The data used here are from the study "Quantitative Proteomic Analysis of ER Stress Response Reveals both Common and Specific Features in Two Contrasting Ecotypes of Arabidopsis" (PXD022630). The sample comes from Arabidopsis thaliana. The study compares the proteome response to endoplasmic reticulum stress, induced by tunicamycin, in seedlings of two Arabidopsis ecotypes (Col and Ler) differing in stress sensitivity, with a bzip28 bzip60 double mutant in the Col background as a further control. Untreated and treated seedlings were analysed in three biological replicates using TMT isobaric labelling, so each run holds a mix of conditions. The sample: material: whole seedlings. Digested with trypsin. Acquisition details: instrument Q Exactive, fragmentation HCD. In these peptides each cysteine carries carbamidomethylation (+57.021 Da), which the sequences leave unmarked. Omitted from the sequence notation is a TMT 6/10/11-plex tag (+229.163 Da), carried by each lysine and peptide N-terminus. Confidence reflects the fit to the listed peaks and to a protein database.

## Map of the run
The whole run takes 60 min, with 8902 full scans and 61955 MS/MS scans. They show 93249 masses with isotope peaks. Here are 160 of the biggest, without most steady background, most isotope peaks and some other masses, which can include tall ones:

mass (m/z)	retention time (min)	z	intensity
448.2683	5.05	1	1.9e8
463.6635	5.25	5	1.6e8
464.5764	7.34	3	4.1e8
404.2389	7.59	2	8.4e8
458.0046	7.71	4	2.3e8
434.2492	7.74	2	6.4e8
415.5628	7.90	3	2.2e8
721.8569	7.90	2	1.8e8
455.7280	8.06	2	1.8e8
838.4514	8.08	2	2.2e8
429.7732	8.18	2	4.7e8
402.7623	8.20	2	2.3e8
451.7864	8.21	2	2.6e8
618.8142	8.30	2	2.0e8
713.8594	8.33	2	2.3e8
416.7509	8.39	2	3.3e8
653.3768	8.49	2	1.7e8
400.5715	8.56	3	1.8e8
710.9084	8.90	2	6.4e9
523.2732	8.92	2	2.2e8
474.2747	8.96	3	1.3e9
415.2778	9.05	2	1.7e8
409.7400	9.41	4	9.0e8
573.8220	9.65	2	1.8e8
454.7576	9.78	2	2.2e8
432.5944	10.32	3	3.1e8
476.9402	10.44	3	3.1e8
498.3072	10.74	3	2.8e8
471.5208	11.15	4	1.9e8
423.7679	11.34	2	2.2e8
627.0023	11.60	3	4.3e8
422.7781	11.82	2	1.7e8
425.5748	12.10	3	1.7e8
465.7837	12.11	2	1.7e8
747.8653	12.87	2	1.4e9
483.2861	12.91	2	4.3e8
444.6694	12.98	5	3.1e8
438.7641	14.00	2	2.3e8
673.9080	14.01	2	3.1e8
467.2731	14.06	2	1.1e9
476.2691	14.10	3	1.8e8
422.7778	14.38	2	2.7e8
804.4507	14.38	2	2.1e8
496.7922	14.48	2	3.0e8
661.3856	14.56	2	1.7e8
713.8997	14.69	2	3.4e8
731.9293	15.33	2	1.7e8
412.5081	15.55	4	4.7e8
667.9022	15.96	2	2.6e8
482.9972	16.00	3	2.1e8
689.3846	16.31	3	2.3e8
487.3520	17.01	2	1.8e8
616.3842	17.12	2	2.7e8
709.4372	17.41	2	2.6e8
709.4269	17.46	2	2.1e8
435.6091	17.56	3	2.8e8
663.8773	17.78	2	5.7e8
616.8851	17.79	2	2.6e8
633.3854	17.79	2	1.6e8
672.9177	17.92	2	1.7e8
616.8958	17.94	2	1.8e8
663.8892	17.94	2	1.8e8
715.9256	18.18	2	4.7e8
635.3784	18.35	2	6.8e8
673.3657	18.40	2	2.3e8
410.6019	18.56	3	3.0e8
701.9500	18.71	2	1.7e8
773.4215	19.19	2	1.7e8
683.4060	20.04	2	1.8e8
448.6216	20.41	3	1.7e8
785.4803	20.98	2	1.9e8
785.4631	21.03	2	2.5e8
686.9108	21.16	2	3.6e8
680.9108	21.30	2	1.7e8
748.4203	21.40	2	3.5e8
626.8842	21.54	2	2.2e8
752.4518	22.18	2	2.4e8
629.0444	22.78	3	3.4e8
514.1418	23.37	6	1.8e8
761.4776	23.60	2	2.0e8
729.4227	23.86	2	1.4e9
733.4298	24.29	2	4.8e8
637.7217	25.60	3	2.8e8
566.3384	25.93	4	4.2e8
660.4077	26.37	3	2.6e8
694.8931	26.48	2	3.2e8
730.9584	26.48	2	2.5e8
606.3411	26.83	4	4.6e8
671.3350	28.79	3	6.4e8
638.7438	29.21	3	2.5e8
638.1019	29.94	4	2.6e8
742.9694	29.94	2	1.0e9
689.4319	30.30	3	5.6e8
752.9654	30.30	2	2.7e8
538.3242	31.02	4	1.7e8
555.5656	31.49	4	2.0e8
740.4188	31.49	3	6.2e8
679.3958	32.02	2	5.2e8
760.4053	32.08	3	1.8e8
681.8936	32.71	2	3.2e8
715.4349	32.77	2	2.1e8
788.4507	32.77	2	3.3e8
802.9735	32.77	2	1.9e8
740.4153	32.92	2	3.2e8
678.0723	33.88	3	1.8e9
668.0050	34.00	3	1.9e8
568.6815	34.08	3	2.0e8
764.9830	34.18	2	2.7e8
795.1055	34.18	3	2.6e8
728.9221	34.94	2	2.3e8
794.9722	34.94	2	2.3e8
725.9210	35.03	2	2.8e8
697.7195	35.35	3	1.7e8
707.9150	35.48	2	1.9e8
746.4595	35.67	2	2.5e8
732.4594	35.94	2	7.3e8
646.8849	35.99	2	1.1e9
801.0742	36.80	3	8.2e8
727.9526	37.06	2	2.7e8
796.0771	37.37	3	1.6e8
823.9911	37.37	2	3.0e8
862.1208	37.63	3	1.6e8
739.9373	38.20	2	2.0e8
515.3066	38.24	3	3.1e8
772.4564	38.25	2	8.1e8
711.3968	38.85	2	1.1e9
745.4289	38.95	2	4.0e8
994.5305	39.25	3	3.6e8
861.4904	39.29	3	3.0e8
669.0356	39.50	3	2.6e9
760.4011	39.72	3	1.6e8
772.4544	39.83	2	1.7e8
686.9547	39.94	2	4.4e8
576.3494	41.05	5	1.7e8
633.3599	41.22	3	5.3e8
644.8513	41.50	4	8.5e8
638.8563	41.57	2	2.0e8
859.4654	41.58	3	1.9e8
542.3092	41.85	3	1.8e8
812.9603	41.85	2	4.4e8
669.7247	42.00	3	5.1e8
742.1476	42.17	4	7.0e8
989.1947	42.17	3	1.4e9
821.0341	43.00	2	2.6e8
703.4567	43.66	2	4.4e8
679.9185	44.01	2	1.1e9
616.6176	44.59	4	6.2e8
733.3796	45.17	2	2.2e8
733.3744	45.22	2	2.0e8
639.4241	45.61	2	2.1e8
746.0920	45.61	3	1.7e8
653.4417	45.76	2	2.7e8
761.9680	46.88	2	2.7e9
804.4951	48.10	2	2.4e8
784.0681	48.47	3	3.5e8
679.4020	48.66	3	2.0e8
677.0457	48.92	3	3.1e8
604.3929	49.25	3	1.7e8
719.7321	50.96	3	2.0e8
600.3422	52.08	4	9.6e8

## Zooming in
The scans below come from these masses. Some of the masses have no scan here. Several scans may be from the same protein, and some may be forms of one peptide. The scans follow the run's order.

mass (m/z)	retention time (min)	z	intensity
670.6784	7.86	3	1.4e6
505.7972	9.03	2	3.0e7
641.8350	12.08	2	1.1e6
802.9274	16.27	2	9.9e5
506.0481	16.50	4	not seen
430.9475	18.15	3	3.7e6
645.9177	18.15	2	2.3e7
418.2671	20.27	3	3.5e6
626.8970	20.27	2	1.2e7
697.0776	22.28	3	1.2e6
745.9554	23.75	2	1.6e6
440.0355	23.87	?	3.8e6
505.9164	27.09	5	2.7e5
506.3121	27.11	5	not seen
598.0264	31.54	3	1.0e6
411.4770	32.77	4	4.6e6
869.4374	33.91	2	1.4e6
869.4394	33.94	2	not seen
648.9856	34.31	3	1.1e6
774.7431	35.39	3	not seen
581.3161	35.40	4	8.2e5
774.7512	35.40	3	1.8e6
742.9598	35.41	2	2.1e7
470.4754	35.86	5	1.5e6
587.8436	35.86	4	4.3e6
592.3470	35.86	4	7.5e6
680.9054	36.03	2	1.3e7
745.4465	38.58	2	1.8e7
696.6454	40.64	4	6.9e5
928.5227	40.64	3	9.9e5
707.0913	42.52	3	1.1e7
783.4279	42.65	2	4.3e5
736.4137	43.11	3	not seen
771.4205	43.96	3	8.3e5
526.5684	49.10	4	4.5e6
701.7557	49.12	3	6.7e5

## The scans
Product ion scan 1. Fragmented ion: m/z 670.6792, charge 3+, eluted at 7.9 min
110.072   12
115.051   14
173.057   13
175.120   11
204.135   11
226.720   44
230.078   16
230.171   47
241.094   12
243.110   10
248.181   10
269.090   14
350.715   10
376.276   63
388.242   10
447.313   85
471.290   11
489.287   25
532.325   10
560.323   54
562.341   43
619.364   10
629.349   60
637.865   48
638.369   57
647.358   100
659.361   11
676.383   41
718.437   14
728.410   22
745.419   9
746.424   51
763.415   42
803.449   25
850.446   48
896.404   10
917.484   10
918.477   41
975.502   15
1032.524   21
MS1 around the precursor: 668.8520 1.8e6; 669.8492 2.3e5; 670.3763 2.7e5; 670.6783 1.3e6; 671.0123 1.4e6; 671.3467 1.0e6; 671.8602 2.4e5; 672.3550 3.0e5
Ions assigned: 647.358 is b5, 447.313 is y2, 376.276 is y1, 629.349 is b5-H2O, 560.323 is b4, 746.424 is b6, 850.446 is y6, 230.171 is cleaved tag, 562.341 is y3, 763.415 is y5, 676.383 is y4, 918.477 is b8, 803.449 is b7, 489.287 is b3, 728.410 is b6-H2O, 1032.524 is b10, 230.078 is int(ND), 975.502 is b9, 718.437 is a6, 115.051 is int(GG), 173.057 is int(GD), 659.361 is y4-NH3, 388.242 is b2, 619.364 is a5, 532.325 is a4, 243.110 is int(GGQ)
Plausible peptides:
- ASTASVGDGGQSSNDAK, 99%
From: Pentatricopeptide repeat-containing protein At3g13150 (At3g13150, Q9LK58)

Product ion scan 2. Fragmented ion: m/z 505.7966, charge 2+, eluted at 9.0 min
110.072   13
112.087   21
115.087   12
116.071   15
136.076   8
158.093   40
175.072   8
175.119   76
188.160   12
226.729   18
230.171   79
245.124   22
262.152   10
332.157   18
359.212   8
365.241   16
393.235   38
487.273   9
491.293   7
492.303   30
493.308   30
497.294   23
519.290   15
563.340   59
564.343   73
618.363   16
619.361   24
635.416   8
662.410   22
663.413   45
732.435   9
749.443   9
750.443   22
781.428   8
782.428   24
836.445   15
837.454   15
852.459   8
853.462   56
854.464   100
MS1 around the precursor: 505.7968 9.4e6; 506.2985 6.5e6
Ions assigned: 230.171 is cleaved tag, 175.119 is y1, 563.340 is b3, 158.093 is y1-NH3, 393.235 is b1, 492.303 is b2, 245.124 is y2-NH3, 662.410 is b4, 112.087 is immonium R-NH3, 332.157 is y3-NH3, 365.241 is a1, 618.363 is y6, 519.290 is y5, 262.152 is y2, 749.443 is b5, 136.076 is immonium Y, 175.072 is int(SS)
Plausible peptides:
- YVAVSSR, 90%
From: Photosystem II stability/assembly factor HCF136, chloroplastic (HCF136, O82660)

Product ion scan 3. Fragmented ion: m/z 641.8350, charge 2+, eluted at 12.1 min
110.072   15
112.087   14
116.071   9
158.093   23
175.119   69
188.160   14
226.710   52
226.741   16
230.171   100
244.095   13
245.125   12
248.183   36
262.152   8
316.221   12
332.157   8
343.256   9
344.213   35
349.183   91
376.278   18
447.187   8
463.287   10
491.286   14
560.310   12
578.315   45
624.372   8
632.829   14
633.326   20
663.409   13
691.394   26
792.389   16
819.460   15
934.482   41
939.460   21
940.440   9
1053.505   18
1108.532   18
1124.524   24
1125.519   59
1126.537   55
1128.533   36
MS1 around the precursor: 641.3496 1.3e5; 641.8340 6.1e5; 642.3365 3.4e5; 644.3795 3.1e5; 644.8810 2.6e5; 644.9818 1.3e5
Ions assigned: 230.171 is cleaved tag, 349.183 is y3, 175.119 is y1, 578.315 is b3, 934.482 is b6, 344.213 is b1, 691.394 is b4, 158.093 is y1-NH3, 939.460 is y8, 633.326 is precursor-NH3(2+), 1108.532 is b8, 792.389 is y7, 819.460 is b5, 491.286 is b2, 112.087 is immonium R-NH3, 632.829 is precursor-H2O(2+), 244.095 is int(QD), 663.409 is a4, 560.310 is b3-H2O, 316.221 is a1, 245.125 is y2-NH3, 463.287 is a2, 447.187 is y4-NH3, 332.157 is y3-NH3, 262.152 is y2
Plausible peptides:
- NFSIQDSSR, 90%
From: Retinoblastoma-related protein 1 (RBR1, Q9LKZ3)

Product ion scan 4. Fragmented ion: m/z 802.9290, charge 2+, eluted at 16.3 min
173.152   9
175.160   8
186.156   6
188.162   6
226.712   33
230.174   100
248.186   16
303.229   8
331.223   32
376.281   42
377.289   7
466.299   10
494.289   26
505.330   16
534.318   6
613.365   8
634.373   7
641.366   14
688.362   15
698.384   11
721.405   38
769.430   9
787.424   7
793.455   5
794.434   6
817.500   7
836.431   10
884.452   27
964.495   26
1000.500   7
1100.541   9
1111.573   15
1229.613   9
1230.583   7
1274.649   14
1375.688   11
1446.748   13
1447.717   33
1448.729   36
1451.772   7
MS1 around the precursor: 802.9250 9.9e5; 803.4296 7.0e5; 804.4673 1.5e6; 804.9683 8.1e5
Ions assigned: 230.174 is cleaved tag, 376.281 is y1, 721.405 is y4, 331.223 is b1, 884.452 is b6, 964.495 is y7, 494.289 is b2, 505.330 is y2, 1111.573 is y8, 641.366 is b3, 1274.649 is y9, 698.384 is b4, 836.431 is y5, 466.299 is a2, 769.430 is b5, 1100.541 is b8, 613.365 is a3, 303.229 is a1, 634.373 is y3, 377.289 is y1 isotope, 794.434 is precursor-NH3(2+)
Plausible peptides:
- TYFGADSEEK, 99%
From: Alpha-aminoadipic semialdehyde synthase (LKR/SDH, Q9SMZ4)

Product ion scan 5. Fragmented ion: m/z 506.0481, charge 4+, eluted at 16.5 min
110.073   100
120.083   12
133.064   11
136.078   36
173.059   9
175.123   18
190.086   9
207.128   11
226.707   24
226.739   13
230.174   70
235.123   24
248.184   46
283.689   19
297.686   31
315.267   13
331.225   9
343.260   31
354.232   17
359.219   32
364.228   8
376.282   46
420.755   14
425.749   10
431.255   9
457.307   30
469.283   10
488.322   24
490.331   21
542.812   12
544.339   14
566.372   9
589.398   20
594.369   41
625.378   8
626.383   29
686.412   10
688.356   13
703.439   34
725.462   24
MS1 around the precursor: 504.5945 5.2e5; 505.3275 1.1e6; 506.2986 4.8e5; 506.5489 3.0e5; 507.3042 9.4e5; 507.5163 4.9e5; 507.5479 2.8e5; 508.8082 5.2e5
Ions assigned: 110.073 is immonium H, 230.174 is cleaved tag, 376.282 is y1, 594.369 is b3, 136.078 is immonium Y, 703.439 is y4, 297.686 is b3(2+), 343.260 is b1, 457.307 is b2, 235.123 is int(PH), 490.331 is y2, 589.398 is y3, 354.232 is b4(2+), 420.755 is y5(2+), 315.267 is a1, 542.812 is b7(2+), 207.128 is int(PH-CO), 469.283 is y6(2+), 686.412 is y4-NH3, 566.372 is a3
Plausible peptides:
- LNHIYVDPHNVNK, 99%
From: GDP-mannose 4,6 dehydratase 1 (GMD1, Q9SNY3)

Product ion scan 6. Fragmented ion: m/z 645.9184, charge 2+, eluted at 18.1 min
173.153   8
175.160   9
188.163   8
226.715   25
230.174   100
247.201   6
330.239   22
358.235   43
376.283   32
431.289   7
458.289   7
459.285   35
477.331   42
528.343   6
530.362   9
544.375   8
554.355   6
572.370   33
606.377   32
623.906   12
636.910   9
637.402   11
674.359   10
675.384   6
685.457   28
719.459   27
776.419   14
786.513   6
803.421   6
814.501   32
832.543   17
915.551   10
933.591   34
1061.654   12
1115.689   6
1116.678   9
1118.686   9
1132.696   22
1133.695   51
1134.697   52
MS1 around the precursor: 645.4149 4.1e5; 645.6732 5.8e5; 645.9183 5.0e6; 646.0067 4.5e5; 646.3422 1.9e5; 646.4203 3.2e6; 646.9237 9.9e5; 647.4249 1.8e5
Ions assigned: 230.174 is cleaved tag, 358.235 is b1, 477.331 is y2, 459.285 is b2, 933.591 is y6, 572.370 is b3, 376.283 is y1, 606.377 is y3, 814.501 is b5, 685.457 is b4, 719.459 is y4, 330.239 is a1, 832.543 is y5, 637.402 is precursor-NH3(2+), 915.551 is b6, 636.910 is precursor-H2O(2+), 544.375 is a3, 431.289 is a2, 554.355 is b3-H2O, 786.513 is a5
Plausible peptides:
- QTLLETK, 99%
From: Photosystem II stability/assembly factor HCF136, chloroplastic (HCF136, O82660)

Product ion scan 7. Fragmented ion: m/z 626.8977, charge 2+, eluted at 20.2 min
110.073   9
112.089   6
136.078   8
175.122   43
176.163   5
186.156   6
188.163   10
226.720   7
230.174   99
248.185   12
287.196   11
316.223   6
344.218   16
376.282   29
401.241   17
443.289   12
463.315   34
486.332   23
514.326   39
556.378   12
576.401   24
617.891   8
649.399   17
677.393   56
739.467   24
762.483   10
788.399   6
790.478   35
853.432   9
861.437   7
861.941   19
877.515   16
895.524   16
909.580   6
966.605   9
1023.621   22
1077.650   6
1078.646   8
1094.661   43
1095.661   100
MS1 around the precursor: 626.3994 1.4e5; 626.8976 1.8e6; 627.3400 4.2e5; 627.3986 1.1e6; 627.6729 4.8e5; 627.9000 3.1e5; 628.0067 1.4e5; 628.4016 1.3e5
Ions assigned: 230.174 is cleaved tag, 677.393 is b5, 514.326 is b4, 790.478 is b6, 463.315 is y2, 376.282 is y1, 739.467 is y4, 576.401 is y3, 486.332 is a4, 401.241 is b3, 649.399 is a5, 877.515 is b7, 344.218 is b2, 287.196 is b1, 762.483 is a6, 966.605 is y7, 617.891 is precursor-H2O(2+), 136.078 is immonium Y, 316.223 is a2, 909.580 is y6
Plausible peptides:
- GGGLYLSK, 99%
From: Photosystem II stability/assembly factor HCF136, chloroplastic (HCF136, O82660)

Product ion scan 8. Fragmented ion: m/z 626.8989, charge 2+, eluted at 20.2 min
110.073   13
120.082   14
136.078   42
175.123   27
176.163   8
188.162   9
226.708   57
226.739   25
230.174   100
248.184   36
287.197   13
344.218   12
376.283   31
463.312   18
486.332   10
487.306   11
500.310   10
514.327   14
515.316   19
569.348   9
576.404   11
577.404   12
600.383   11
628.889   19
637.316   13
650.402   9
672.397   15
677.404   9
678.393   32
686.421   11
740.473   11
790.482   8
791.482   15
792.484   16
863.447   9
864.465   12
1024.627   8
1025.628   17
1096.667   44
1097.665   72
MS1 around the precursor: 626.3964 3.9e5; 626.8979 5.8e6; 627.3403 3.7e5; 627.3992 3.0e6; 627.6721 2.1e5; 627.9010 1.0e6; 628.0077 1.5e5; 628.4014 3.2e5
The same precursor as scan 7 and at about the same time. Recurring here: scan 7's b1, b2, b4, b5, b6, y1, y2 and y3.
Ions assigned: 230.174 is cleaved tag, 136.078 is immonium Y, 376.283 is y1, 463.312 is y2, 514.327 is b4, 287.197 is b1, 344.218 is b2, 576.404 is y3, 486.332 is a4, 677.404 is b5, 790.482 is b6
Plausible peptides:
- GGGLYLSK, 99%
From: Photosystem II stability/assembly factor HCF136, chloroplastic (HCF136, O82660)

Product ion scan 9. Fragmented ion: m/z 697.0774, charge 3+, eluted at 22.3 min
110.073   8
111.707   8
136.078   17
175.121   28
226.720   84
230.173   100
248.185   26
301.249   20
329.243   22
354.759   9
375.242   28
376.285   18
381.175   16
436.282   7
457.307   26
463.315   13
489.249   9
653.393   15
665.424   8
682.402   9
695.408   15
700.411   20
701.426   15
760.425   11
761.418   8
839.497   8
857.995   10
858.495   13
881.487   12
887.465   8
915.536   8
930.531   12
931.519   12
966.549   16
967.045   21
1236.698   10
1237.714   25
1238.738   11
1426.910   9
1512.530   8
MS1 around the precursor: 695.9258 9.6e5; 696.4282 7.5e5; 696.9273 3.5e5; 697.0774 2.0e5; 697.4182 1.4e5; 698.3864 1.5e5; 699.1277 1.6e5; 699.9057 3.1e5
Ions assigned: 230.173 is cleaved tag, 375.242 is y3, 175.121 is y1, 457.307 is b2, 329.243 is b1, 301.249 is a1, 700.411 is y6, 695.408 is b9(2+), 701.426 is y6 isotope, 858.495 is b12(2+) isotope, 931.519 is b7, 760.425 is y12(2+), 857.995 is b12(2+), 682.402 is y6-H2O
Plausible peptides:
- VQISCGGTKPIDLSR, 99%
From: Beta-galactosidase 6 (BGAL6, Q9FFN4)

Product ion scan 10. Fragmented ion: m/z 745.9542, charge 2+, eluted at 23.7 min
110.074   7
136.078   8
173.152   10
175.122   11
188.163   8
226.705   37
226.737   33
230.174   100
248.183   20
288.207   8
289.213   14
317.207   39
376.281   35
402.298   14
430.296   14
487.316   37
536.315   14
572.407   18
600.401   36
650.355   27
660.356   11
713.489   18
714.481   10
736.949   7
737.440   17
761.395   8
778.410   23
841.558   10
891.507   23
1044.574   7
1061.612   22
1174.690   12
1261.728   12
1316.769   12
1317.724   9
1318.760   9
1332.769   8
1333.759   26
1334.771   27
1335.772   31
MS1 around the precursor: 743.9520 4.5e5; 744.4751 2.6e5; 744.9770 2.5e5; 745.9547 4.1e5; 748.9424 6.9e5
Ions assigned: 230.174 is cleaved tag, 317.207 is b1, 487.316 is b3, 600.401 is b4, 376.281 is y1, 650.355 is y3, 891.507 is y5, 1061.612 is y7, 572.407 is a4, 713.489 is b5, 737.440 is precursor-NH3(2+), 402.298 is a2, 430.296 is b2, 536.315 is y2, 289.213 is a1, 1174.690 is y8, 714.481 is b5 isotope, 761.395 is y4-NH3, 736.949 is precursor-H2O(2+)
Plausible peptides:
- SIGILQNCK, 99%
From: Beta-galactosidase 6 (BGAL6, Q9FFN4)

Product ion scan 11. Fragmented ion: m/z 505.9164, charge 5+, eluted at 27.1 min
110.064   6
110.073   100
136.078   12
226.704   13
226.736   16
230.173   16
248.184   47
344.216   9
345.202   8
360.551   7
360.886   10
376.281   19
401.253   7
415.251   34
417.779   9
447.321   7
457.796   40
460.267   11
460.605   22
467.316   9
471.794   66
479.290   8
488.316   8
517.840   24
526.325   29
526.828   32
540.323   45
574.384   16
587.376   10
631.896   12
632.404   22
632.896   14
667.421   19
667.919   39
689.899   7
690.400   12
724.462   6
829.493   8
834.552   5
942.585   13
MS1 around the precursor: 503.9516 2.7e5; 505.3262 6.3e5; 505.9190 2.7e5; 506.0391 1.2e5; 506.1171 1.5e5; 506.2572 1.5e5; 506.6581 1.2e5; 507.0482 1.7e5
Ions assigned: 110.073 is immonium H, 540.323 is b8(2+), 415.251 is y6(2+), 376.281 is y1, 667.421 is y8(2+), 230.173 is cleaved tag, 942.585 is b7, 829.493 is b6
Plausible peptides:
- LTANAEIHLFKAGVEPK, 65%
From: Eukaryotic translation initiation factor isoform 4E (EIF(ISO)4E, O04663), if the peptide is right

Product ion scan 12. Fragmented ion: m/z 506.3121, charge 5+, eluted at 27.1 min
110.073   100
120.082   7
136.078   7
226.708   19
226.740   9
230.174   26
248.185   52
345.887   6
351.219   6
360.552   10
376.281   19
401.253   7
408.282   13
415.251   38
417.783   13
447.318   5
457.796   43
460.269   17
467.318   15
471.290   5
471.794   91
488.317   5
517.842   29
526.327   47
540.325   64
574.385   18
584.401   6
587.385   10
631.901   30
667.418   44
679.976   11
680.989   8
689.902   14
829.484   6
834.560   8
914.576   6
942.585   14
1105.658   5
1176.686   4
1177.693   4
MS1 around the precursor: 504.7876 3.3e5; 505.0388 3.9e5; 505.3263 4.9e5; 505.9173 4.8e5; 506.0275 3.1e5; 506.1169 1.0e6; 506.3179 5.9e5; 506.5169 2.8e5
Ions assigned: 110.073 is immonium H, 540.325 is b8(2+), 667.418 is y8(2+), 415.251 is y6(2+), 230.174 is cleaved tag, 376.281 is y1, 942.585 is b7, 120.082 is immonium F, 829.484 is b6, 351.219 is y4(2+)
Plausible peptides:
- LTANAEIHLFKAGVEPK picked at isotope +2, 40%
- LRMAIPLLVPHMNLHDAK, 15%
- LTAN(+0.98)AEIHLFKAGVEPK picked at isotope +1, 5%
From: Eukaryotic translation initiation factor isoform 4E (EIF(ISO)4E, O04663), if the peptide is right

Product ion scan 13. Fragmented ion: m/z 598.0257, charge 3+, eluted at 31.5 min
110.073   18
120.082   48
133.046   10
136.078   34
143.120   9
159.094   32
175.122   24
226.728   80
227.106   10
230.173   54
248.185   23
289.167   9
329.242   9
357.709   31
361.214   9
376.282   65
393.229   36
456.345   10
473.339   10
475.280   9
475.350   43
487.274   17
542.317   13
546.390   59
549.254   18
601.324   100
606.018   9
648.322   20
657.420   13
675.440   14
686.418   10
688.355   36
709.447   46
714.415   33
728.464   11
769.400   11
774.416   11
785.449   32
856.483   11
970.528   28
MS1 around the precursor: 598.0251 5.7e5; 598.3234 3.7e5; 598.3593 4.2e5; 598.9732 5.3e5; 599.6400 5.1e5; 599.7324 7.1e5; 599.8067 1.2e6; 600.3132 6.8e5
Ions assigned: 601.324 is b4, 376.282 is y1, 546.390 is y3, 230.173 is cleaved tag, 709.447 is y4, 475.350 is y2, 136.078 is immonium Y, 714.415 is b5, 785.449 is b6, 970.528 is b8, 487.274 is b3, 856.483 is b7, 686.418 is a5
Plausible peptides:
- AADNIAANLYAVK, 99%
From: Photosystem II stability/assembly factor HCF136, chloroplastic (HCF136, O82660)

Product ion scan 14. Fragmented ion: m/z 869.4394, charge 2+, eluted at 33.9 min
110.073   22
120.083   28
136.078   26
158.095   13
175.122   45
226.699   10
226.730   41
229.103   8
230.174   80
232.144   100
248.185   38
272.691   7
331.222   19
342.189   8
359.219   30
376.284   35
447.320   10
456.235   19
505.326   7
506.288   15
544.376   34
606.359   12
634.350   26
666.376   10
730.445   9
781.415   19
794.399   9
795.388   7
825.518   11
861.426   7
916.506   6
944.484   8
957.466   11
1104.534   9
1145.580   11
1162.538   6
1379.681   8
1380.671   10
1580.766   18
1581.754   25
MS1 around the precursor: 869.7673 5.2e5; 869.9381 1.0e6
Ions assigned: 232.144 is y2, 230.174 is cleaved tag, 175.122 is y1, 359.219 is b1, 120.083 is immonium F, 136.078 is immonium Y, 634.350 is b3, 781.415 is b4, 331.222 is a1, 506.288 is b2, 158.095 is y1-NH3, 606.359 is a3, 957.466 is y9, 1145.580 is b8, 1380.671 is y12 isotope, 794.399 is y8, 1104.534 is y10, 1379.681 is y12, 944.484 is b5
Plausible peptides:
- EFQFYSGGVFDGR, 99%
From: Cysteine protease XCP2 (XCP2, Q9LM66)

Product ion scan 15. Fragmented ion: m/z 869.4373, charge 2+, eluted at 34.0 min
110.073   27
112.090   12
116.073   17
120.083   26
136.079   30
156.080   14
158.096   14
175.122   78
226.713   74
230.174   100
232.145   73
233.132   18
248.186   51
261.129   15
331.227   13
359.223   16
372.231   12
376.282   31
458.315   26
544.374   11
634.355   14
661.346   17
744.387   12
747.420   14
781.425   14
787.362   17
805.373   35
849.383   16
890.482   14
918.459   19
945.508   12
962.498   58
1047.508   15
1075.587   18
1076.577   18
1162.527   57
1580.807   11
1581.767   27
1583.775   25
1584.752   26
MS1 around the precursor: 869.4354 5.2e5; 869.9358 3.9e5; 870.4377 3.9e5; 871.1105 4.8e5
Same precursor as scan 14 and at about the same time. Recurring here: that scan's b1, b3, b4, y1 and y2.
Ions assigned: 230.174 is cleaved tag, 175.122 is y1, 232.145 is y2, 136.079 is immonium Y, 120.083 is immonium F, 359.223 is b1, 158.096 is y1-NH3, 781.425 is b4, 634.355 is b3, 331.227 is a1, 112.090 is immonium R-NH3
Plausible peptides:
- EFQFYSGGVFDGR, 90%
From: Cysteine protease XCP2 (XCP2, Q9LM66)

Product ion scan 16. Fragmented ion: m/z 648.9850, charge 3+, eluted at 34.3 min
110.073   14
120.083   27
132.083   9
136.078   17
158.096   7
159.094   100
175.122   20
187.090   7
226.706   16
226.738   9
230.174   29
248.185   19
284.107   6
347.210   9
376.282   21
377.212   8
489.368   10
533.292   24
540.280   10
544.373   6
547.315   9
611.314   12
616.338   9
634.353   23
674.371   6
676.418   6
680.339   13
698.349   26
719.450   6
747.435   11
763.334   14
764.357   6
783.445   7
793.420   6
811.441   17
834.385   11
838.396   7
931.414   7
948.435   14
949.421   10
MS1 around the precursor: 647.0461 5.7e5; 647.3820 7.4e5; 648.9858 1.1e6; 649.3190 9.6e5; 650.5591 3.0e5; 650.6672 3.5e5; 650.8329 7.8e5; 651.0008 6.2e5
Ions assigned: 159.094 is immonium W, 230.174 is cleaved tag, 698.349 is b4, 533.292 is y4, 634.353 is b4-CH4SO, 175.122 is y1, 136.078 is immonium Y, 811.441 is b5, 948.435 is y8, 680.339 is b4-H2O, 611.314 is b3, 747.435 is b5-CH4SO, 834.385 is y7, 540.280 is b2, 547.315 is b3-CH4SO, 347.210 is y3, 377.212 is b1, 158.096 is y1-NH3, 931.414 is y8-NH3, 783.445 is a5, 793.420 is b5-H2O
Plausible peptides:
- M(+15.99)YASLWNADDWATR, 95%
From: Xyloglucan endotransglucosylase/hydrolase protein 24 (XTH24, P24806)

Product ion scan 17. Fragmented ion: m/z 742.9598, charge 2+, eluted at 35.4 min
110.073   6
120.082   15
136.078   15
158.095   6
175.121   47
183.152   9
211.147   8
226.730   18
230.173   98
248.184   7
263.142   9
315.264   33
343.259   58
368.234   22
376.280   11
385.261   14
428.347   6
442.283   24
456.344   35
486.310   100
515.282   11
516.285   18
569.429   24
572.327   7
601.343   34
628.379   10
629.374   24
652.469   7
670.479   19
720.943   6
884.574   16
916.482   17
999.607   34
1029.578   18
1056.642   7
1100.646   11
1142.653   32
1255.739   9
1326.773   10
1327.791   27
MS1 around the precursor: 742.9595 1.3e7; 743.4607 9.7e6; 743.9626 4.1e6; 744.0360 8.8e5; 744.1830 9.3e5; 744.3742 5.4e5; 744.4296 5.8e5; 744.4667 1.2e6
Ions assigned: 486.310 is y4, 230.173 is cleaved tag, 343.259 is b1, 175.121 is y1, 456.344 is b2, 999.607 is b7, 601.343 is y5, 315.264 is a1, 1142.653 is y10, 569.429 is b3, 368.234 is y3-NH3, 670.479 is b4, 1029.578 is y9, 916.482 is y8, 884.574 is b6, 385.261 is y3, 1100.646 is b8, 183.152 is int(PI-CO), 211.147 is int(PI), 652.469 is b4-H2O, 158.095 is y1-NH3, 428.347 is a2
Plausible peptides:
- IILTVDDTPIR, 99%
From: Xyloglucan endotransglucosylase/hydrolase protein 24 (XTH24, P24806)

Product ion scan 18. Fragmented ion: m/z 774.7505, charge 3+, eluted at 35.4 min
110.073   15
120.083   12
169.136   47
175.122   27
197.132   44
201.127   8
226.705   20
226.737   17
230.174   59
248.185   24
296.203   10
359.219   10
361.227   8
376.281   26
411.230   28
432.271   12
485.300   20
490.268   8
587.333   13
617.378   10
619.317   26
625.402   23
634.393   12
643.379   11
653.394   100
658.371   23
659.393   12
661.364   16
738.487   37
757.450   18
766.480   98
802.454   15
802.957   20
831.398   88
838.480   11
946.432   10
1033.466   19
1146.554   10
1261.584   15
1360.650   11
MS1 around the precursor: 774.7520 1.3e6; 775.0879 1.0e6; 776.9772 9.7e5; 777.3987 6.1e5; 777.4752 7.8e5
Ions assigned: 653.394 is b5, 766.480 is b6, 831.398 is y7, 230.174 is cleaved tag, 169.136 is int(PV-CO), 197.132 is int(PV), 738.487 is a6, 411.230 is int(PVVD), 175.122 is y1, 619.317 is y5, 625.402 is a5, 485.300 is b3, 1033.466 is y9, 1261.584 is y11, 1360.650 is y12, 946.432 is y8, 296.203 is int(PVV), 1146.554 is y10, 490.268 is y4, 201.127 is int(LS), 361.227 is y3
Plausible peptides:
- GPTPAIPVVDLSDPDEESVR, 99%
From: Flavonol synthase/flavanone 3-hydroxylase (FLS1, Q96330)

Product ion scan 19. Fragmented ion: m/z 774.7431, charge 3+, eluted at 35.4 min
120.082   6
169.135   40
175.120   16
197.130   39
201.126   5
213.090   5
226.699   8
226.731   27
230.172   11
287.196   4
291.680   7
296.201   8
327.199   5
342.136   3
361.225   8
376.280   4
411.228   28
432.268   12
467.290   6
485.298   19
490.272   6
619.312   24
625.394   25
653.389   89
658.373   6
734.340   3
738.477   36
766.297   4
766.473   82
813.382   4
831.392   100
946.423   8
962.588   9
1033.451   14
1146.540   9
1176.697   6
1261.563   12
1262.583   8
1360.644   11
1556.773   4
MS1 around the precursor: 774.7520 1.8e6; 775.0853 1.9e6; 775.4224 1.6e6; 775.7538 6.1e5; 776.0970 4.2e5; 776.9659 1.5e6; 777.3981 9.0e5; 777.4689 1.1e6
Same precursor as scan 18 and at about the same time. The peaks in common include scan 18's y4, y5, y7, y8, y9, y10, y11 and y12.
Ions assigned: 831.392 is y7, 653.389 is b5, 766.473 is b6, 169.135 is int(PV-CO), 197.130 is int(PV), 738.477 is a6, 411.228 is int(PVVD), 625.394 is a5, 619.312 is y5, 485.298 is b3, 175.120 is y1, 1033.451 is y9, 1261.563 is y11, 230.172 is cleaved tag, 1360.644 is y12, 1146.540 is y10, 962.588 is b8, 296.201 is int(PVV), 1262.583 is y11 isotope, 946.423 is y8, 361.225 is y3, 490.272 is y4, 467.290 is b3-H2O, 1176.697 is b10, 213.090 is int(DP), 201.126 is int(LS), 1556.773 is y14, 813.382 is y7-H2O, 287.196 is b1, 342.136 is int(PDE), 734.340 is y6
Plausible peptides:
- GPTPAIPVVDLSDPDEESVR, 99%
From: Flavonol synthase/flavanone 3-hydroxylase (FLS1, Q96330)

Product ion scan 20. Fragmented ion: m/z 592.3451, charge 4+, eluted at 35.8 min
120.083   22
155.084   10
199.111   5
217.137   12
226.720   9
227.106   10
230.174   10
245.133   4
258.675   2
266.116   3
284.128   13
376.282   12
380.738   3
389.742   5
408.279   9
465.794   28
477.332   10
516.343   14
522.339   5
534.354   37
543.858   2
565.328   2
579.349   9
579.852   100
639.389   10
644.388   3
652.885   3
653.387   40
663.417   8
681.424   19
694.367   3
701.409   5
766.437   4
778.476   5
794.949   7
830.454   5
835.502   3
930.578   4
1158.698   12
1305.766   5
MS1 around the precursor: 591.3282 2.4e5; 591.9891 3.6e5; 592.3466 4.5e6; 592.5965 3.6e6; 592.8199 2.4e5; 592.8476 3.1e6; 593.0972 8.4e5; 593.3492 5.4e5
Ions assigned: 579.852 is b6(2+), 653.387 is b7(2+), 534.354 is y3, 465.794 is b4(2+), 120.083 is immonium F, 681.424 is y4, 516.343 is y3-H2O, 284.128 is int(PEG), 376.282 is y1, 1158.698 is b6, 217.137 is int(FP-CO), 155.084 is int(GP), 230.174 is cleaved tag, 477.332 is y2, 227.106 is int(PE), 408.279 is b3(2+), 663.417 is y4-H2O, 794.949 is b10(2+), 522.339 is b5(2+), 389.742 is y5(2+), 1305.766 is b7, 199.111 is int(PE-CO), 778.476 is y5, 766.437 is b9(2+), 245.133 is int(FP), 930.578 is b4, 835.502 is y6, 380.738 is y5-H2O(2+), 644.388 is b7-H2O(2+), 266.116 is int(PEG-H2O), 258.675 is y3-H2O(2+)
Plausible peptides:
- KLDDIDFPEGPFGTK, 99%
From: Cytochrome c oxidase subunit 5b-2, mitochondrial (COX5B-2, Q9SSB8)

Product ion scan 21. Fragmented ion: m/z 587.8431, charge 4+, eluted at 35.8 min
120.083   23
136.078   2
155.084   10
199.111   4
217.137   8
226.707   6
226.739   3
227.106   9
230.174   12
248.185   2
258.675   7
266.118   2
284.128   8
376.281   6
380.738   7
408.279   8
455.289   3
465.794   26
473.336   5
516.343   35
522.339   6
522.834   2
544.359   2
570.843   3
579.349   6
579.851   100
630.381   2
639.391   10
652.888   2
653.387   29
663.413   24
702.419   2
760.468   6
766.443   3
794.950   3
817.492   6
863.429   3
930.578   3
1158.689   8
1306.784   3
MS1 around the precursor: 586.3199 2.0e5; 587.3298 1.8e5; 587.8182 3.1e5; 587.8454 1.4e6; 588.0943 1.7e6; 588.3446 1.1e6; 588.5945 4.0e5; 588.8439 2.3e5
Compared with scan 20, this peptide measures about 18.01 Da lighter. Recurring here: that scan's b4(2+), b5(2+), b6, b6(2+), b7(2+), b9(2+), b10(2+) and y1. Shifted by that mass, divided by the ion's charge: scan 20's y3 to 516.343, y4 to 663.413, y5 to 760.468, y5(2+) to 380.738, y6 to 817.492.
Ions assigned: 579.851 is b6(2+), 516.343 is y3, 653.387 is b7(2+), 465.794 is b4(2+), 663.413 is y4, 120.083 is immonium F, 230.174 is cleaved tag, 155.084 is int(GP), 227.106 is int(PE), 1158.689 is b6, 284.128 is int(PEG), 408.279 is b3(2+), 380.738 is y5(2+), 258.675 is y3(2+), 760.468 is y5, 376.281 is y1, 522.339 is b5(2+), 817.492 is y6, 199.111 is int(PE-CO), 794.950 is b10(2+), 766.443 is b9(2+), 930.578 is b4, 570.843 is b6-H2O(2+), 522.834 is b5(2+) isotope, 266.118 is int(PEG-H2O)
Plausible peptides:
- KLDDIDFPEGPFGT(-18.01)K, 90%
From: Cytochrome c oxidase subunit 5b-2, mitochondrial (COX5B-2, Q9SSB8)

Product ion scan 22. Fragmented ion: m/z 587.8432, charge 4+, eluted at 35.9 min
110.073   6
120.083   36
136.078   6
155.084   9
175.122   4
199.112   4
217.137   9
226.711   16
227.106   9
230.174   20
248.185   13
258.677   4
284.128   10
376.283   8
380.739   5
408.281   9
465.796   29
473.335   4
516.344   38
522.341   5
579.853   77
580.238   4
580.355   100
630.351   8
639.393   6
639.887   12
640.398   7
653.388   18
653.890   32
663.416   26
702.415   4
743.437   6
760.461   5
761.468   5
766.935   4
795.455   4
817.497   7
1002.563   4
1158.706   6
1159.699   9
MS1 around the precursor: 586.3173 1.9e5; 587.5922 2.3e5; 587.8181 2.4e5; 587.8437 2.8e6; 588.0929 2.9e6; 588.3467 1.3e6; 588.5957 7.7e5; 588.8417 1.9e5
The same precursor as scan 21 and at about the same time. Recurring here: scan 21's b6(2+), b7(2+), y1, y3, y3(2+), y4, y5(2+) and y6.
Ions assigned: 580.355 is b6(2+) isotope, 579.853 is b6(2+), 516.344 is y3, 120.083 is immonium F, 465.796 is b4(2+), 663.416 is y4, 230.174 is cleaved tag, 653.388 is b7(2+), 284.128 is int(PEG), 408.281 is b3(2+), 227.106 is int(PE), 155.084 is int(GP), 376.283 is y1, 817.497 is y6, 1158.706 is b6, 743.437 is y5-NH3, 522.341 is b5(2+), 380.739 is y5(2+), 258.677 is y3(2+), 199.112 is int(PE-CO)
Plausible peptides:
- KLDDIDFPEGPFGT(-18.01)K, 90%
From: Cytochrome c oxidase subunit 5b-2, mitochondrial (COX5B-2, Q9SSB8)

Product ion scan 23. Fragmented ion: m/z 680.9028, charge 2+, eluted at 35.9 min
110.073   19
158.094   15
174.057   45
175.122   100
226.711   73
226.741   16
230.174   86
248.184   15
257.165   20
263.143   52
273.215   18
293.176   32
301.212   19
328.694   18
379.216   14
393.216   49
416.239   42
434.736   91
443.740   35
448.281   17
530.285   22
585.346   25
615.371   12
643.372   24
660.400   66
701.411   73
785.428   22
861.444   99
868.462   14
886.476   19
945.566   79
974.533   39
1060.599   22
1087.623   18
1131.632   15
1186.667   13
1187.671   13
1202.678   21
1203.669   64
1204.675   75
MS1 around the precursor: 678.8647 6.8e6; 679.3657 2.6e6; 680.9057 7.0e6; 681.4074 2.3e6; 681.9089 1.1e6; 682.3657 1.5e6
Ions assigned: 175.122 is y1, 861.444 is b6, 230.174 is cleaved tag, 945.566 is y8, 701.411 is y5-NH3, 416.239 is b2, 974.533 is b7, 643.372 is b5, 1060.599 is y9, 530.285 is b4, 257.165 is y2-NH3, 301.212 is b1, 273.215 is a1, 1087.623 is b8, 158.094 is y1-NH3, 615.371 is a5
Plausible peptides:
- ADGGLW(+31.99)LLVR, 90%
From: Photosystem II stability/assembly factor HCF136, chloroplastic (HCF136, O82660)

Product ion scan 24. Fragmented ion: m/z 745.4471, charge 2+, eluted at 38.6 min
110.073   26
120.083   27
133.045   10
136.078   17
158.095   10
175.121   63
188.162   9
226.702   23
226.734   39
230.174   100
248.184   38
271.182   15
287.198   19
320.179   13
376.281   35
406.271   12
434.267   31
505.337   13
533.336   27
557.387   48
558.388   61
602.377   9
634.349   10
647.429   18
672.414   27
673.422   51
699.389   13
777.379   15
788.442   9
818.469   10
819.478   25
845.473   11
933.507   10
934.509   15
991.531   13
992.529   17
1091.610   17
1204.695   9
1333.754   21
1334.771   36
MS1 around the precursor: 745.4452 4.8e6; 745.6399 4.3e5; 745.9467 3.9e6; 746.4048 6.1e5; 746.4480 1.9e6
Ions assigned: 230.174 is cleaved tag, 175.121 is y1, 557.387 is y5, 434.267 is b2, 533.336 is b3, 672.414 is y6, 120.083 is immonium F, 287.198 is b1, 271.182 is y2-NH3, 505.337 is a3, 406.271 is a2, 933.507 is b7, 158.095 is y1-NH3, 818.469 is b6
Plausible peptides:
- GFVLGN(+0.98)DGVLLR, 95%
From: Photosystem II stability/assembly factor HCF136, chloroplastic (HCF136, O82660)

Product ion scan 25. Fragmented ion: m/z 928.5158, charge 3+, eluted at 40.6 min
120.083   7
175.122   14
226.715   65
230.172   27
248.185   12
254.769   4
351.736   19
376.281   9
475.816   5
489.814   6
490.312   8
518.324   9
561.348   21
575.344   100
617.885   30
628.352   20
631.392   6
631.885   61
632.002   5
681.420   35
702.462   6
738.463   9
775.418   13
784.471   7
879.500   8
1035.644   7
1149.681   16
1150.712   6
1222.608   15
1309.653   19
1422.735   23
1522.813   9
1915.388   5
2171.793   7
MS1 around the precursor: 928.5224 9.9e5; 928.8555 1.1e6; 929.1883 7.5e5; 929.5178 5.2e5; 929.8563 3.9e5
Ions assigned: 575.344 is b6(2+), 631.885 is b7(2+), 681.420 is b8(2+), 230.172 is cleaved tag, 1422.735 is y14, 628.352 is y6, 351.736 is b2(2+), 1309.653 is y13, 1149.681 is b6, 1222.608 is y12, 175.122 is y1, 775.418 is y7, 518.324 is b5(2+), 120.083 is immonium F, 1035.644 is b5, 489.814 is b4(2+), 702.462 is b2
Plausible peptides:
- KDLYGNIVLSGGTTMFPGIADR, 99%
From: Actin-11 (ACT11, P53496) (or a close relative)

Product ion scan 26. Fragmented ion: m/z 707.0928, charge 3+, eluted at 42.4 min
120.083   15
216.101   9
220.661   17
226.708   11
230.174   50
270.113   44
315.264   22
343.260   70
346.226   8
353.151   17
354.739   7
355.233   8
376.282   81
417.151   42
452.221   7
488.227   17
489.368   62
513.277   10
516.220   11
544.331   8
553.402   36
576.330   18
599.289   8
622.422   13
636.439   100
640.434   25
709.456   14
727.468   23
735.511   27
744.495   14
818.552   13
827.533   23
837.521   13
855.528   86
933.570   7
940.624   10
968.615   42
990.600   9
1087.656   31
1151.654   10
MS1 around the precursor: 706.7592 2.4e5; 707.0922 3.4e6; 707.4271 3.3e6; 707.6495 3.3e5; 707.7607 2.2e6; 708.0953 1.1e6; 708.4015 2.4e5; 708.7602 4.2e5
Ions assigned: 636.439 is y3, 855.528 is b6, 376.282 is y1, 343.260 is b1, 489.368 is y2, 230.174 is cleaved tag, 270.113 is int(PGD), 968.615 is b7, 417.151 is int(PGDM(+15.99)), 553.402 is b3, 1087.656 is y8-CH4SO, 735.511 is y4, 640.434 is b4, 727.468 is b5, 827.533 is a6, 315.264 is a1, 576.330 is y8(2+), 120.083 is immonium F, 709.456 is b5-H2O, 837.521 is b6-H2O, 818.552 is y5-CH4SO, 622.422 is b4-H2O, 516.220 is int(PGDM(+15.99)V), 1151.654 is y8, 513.277 is int(PLSSQ), 940.624 is a7, 990.600 is y7-CH4SO, 216.101 is int(SQ), 544.331 is y8-CH4SO(2+), 933.570 is y6-CH4SO
Plausible peptides:
- IPLSSQLPGDM(+15.99)VFIK, 99%
From: Photosystem II stability/assembly factor HCF136, chloroplastic (HCF136, O82660)

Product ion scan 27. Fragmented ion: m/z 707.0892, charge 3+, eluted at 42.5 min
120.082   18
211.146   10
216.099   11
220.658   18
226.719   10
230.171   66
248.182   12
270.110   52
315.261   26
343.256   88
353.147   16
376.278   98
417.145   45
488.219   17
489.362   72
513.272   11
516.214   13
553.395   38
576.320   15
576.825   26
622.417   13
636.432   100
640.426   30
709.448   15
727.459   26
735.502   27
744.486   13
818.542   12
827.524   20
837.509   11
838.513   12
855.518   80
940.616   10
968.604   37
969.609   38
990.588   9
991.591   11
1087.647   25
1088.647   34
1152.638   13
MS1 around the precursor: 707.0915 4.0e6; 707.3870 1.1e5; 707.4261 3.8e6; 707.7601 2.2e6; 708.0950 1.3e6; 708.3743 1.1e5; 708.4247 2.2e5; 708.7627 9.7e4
Same precursor as scan 26 and at about the same time. Recurring here: scan 26's b5, b6, b7, y1, y2, y3, y4 and y8(2+).
Ions assigned: 636.432 is y3, 376.278 is y1, 343.256 is b1, 855.518 is b6, 489.362 is y2, 230.171 is cleaved tag, 270.110 is int(PGD), 417.145 is int(PGDM(+15.99)), 553.395 is b3, 969.609 is b7 isotope, 968.604 is b7, 640.426 is b4, 735.502 is y4, 315.261 is a1, 727.459 is b5, 1087.647 is y8-CH4SO, 827.524 is a6, 120.082 is immonium F, 709.448 is b5-H2O, 576.320 is y8(2+), 622.417 is b4-H2O, 516.214 is int(PGDM(+15.99)V), 818.542 is y5-CH4SO, 838.513 is b6-H2O isotope, 837.509 is b6-H2O, 216.099 is int(SQ), 991.591 is y7-CH4SO isotope, 513.272 is int(PLSSQ), 940.616 is a7, 211.146 is int(PL), 990.588 is y7-CH4SO
Plausible peptides:
- IPLSSQLPGDM(+15.99)VFIK, 99%
From: Photosystem II stability/assembly factor HCF136, chloroplastic (HCF136, O82660)

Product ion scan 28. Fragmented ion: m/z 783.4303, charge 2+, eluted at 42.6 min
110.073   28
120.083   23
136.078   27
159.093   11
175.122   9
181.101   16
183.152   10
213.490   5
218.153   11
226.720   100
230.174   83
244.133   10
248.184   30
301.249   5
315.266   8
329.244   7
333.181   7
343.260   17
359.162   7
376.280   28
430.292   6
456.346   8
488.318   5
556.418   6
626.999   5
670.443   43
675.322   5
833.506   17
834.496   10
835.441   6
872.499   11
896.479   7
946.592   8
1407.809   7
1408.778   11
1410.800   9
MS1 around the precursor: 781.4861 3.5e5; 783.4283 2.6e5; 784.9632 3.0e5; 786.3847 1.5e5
Ions assigned: no assignments
Plausible peptides: unidentified

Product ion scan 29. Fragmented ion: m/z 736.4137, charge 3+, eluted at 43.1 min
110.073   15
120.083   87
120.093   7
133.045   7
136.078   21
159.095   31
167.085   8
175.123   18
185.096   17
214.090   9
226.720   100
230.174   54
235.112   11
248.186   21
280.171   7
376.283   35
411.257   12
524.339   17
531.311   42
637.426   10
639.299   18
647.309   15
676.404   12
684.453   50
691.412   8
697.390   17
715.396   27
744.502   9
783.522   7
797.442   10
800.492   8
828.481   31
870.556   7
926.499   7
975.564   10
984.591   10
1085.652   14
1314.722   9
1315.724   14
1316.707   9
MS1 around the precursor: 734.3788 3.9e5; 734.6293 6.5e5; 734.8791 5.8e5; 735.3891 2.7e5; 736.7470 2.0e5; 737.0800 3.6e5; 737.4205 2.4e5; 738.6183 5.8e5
Ions assigned: 120.083 is immonium F, 230.174 is cleaved tag, 684.453 is y6, 531.311 is b3, 828.481 is b6, 715.396 is b5, 175.123 is y1, 697.390 is b5-H2O, 1085.652 is y10, 984.591 is y9, 800.492 is a6, 783.522 is y7, 870.556 is y8
Plausible peptides:
- SVDPSLFM(+15.99)TNSVPSLLVR, 99%
From: Magnesium transporter MRS2-11, chloroplastic (MRS2-11, Q058N4)

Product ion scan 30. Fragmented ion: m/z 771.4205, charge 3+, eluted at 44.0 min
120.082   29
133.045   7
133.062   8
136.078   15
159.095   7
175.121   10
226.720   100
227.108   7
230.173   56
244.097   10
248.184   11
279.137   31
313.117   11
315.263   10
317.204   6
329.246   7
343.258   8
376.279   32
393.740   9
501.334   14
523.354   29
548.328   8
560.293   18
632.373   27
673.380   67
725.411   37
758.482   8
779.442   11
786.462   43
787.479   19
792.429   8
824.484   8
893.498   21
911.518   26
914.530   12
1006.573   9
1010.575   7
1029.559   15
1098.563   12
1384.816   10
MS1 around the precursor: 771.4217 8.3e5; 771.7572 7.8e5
Ions assigned: 673.380 is b5, 230.173 is cleaved tag, 786.462 is b6, 725.411 is y4, 376.279 is y1, 523.354 is y2, 120.082 is immonium F, 911.518 is y6, 893.498 is y6-H2O, 560.293 is b4, 1029.559 is b8, 914.530 is b7, 244.097 is int(QD), 824.484 is y5, 133.045 is immonium C(cam), 1010.575 is y7, 317.204 is b1
Plausible peptides:
- SAGDLLQDCLVSVSDFK, 99%
From: AP-5 complex subunit beta-like protein (At3g19870, Q9LT22)

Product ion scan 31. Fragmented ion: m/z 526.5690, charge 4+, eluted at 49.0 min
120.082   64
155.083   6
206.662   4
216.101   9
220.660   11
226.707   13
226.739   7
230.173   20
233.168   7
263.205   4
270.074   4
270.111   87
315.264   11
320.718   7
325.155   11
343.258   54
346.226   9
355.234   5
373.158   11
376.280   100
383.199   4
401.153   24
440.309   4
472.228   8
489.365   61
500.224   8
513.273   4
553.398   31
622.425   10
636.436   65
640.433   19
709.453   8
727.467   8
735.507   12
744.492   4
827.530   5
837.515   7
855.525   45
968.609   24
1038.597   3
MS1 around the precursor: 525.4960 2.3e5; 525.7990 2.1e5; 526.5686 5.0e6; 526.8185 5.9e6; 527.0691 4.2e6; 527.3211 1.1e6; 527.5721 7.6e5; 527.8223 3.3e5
Against scan 27, this peptide measures about 16.00 Da lighter. Shared peaks include scan 27's b4, b5, b6, b7, y1, y2, y3 and y4.
Ions assigned: 376.280 is y1, 270.111 is int(PGD), 636.436 is y3, 120.082 is immonium F, 489.365 is y2, 343.258 is b1, 855.525 is b6, 553.398 is b3, 401.153 is int(PGDM), 968.609 is b7, 230.173 is cleaved tag, 640.433 is b4, 735.507 is y4, 315.264 is a1, 622.425 is b4-H2O, 216.101 is int(SQ), 727.467 is b5, 500.224 is int(PGDMV), 709.453 is b5-H2O, 837.515 is b6-H2O, 155.083 is int(PG), 827.530 is a6, 440.309 is b2, 383.199 is int(LPGD), 513.273 is int(PLSSQ), 1038.597 is y7
Plausible peptides:
- IPLSSQLPGDMVFIK, 99%
From: Photosystem II stability/assembly factor HCF136, chloroplastic (HCF136, O82660)

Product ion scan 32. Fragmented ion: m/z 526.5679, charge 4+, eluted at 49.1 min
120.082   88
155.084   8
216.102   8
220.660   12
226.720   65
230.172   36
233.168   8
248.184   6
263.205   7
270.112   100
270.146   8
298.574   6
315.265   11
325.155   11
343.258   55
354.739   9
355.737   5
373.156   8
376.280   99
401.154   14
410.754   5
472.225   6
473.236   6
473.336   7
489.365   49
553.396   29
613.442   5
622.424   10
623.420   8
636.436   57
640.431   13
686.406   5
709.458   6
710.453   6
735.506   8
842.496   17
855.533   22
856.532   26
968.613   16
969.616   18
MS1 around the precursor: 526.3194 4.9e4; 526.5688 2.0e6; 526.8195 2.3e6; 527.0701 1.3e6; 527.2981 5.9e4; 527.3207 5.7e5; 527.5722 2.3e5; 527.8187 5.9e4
Same precursor as scan 31 and at about the same time. Recurring here: scan 31's b3, b4, b6, b7, y1, y2, y3 and y4.
Ions assigned: 270.112 is int(PGD), 376.280 is y1, 120.082 is immonium F, 636.436 is y3, 343.258 is b1, 489.365 is y2, 230.172 is cleaved tag, 553.396 is b3, 855.533 is b6, 969.616 is b7 isotope, 968.613 is b7, 401.154 is int(PGDM), 640.431 is b4, 315.265 is a1, 622.424 is b4-H2O, 216.102 is int(SQ), 155.084 is int(PG), 735.506 is y4, 623.420 is b4-H2O isotope, 709.458 is b5-H2O
Plausible peptides:
- IPLSSQLPGDMVFIK, 99%
From: Photosystem II stability/assembly factor HCF136, chloroplastic (HCF136, O82660)

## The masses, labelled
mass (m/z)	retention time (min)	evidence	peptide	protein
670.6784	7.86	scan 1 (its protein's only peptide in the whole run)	ASTASVGDGGQSSNDAK	At3g13150 (rests on one peptide)
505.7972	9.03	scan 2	YVAVSSR	HCF136
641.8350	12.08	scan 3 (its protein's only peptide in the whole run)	NFSIQDSSR	RBR1 (rests on one peptide)
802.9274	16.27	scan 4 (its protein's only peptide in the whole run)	TYFGADSEEK	LKR/SDH (rests on one peptide)
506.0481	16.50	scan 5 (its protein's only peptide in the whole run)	LNHIYVDPHNVNK	GMD1 (rests on one peptide)
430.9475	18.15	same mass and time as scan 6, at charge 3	QTLLETK	HCF136
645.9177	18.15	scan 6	QTLLETK	HCF136
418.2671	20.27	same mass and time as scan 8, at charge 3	GGGLYLSK	HCF136
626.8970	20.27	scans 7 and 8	GGGLYLSK	HCF136
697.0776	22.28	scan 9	VQISCGGTKPIDLSR	BGAL6
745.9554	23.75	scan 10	SIGILQNCK	BGAL6
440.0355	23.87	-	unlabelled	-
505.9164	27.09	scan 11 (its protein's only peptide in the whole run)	LTANAEIHLFKAGVEPK (uncertain)	EIF(ISO)4E, if the peptide is right (rests on one peptide)
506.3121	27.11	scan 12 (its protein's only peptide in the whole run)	LTANAEIHLFKAGVEPK picked at isotope +2 (only a guess)	EIF(ISO)4E, if the peptide is right (rests on one peptide)
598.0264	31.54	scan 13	AADNIAANLYAVK	HCF136
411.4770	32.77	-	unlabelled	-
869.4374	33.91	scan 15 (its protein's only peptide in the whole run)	EFQFYSGGVFDGR	XCP2 (rests on one peptide)
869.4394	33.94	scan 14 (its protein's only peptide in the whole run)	EFQFYSGGVFDGR	XCP2 (rests on one peptide)
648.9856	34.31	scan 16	M(+15.99)YASLWNADDWATR	XTH24
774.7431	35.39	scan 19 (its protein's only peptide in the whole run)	GPTPAIPVVDLSDPDEESVR	FLS1 (rests on one peptide)
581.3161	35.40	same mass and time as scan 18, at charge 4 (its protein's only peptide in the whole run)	GPTPAIPVVDLSDPDEESVR	FLS1 (rests on one peptide)
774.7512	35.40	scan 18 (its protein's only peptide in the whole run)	GPTPAIPVVDLSDPDEESVR	FLS1 (rests on one peptide)
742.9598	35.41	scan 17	IILTVDDTPIR	XTH24
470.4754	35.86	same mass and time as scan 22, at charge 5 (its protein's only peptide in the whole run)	KLDDIDFPEGPFGT(-18.01)K	COX5B-2 (rests on one peptide)
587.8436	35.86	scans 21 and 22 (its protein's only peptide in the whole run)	KLDDIDFPEGPFGT(-18.01)K	COX5B-2 (rests on one peptide)
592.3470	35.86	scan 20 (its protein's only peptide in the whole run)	KLDDIDFPEGPFGTK	COX5B-2 (rests on one peptide)
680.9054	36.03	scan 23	ADGGLW(+31.99)LLVR	HCF136
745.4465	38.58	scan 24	GFVLGN(+0.98)DGVLLR	HCF136
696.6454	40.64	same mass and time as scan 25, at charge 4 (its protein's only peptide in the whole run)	KDLYGNIVLSGGTTMFPGIADR	ACT11 (or a close relative) (rests on one peptide)
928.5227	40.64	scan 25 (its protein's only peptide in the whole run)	KDLYGNIVLSGGTTMFPGIADR	ACT11 (or a close relative) (rests on one peptide)
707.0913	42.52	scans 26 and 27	IPLSSQLPGDM(+15.99)VFIK	HCF136
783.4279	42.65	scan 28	unlabelled	-
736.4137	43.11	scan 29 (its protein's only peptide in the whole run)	SVDPSLFM(+15.99)TNSVPSLLVR	MRS2-11 (rests on one peptide)
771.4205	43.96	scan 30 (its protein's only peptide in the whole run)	SAGDLLQDCLVSVSDFK	AP-5 complex subunit beta-like protein (Q9LT22) (rests on one peptide)
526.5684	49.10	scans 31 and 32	IPLSSQLPGDMVFIK	HCF136
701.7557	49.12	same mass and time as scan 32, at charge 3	IPLSSQLPGDMVFIK	HCF136

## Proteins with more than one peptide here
- Scans 2, 6, 7, 8, 13, 23, 24, 26, 27, 31 and 32: 7 peptides of Photosystem II stability/assembly factor HCF136, chloroplastic (HCF136, O82660). These scans cover residues 118-124, 179-193, 260-266, 298-315, 370-382 and 389-400 of its 403 residues.
- Scans 9 and 10: 2 peptides of Beta-galactosidase 6 (BGAL6, Q9FFN4). These scans cover residues 405-413 and 565-579 of its 718 residues.
- Scans 16 and 17: 2 peptides of Xyloglucan endotransglucosylase/hydrolase protein 24 (XTH24, P24806). These scans cover residues 152-162 and 182-195 of its 269 residues.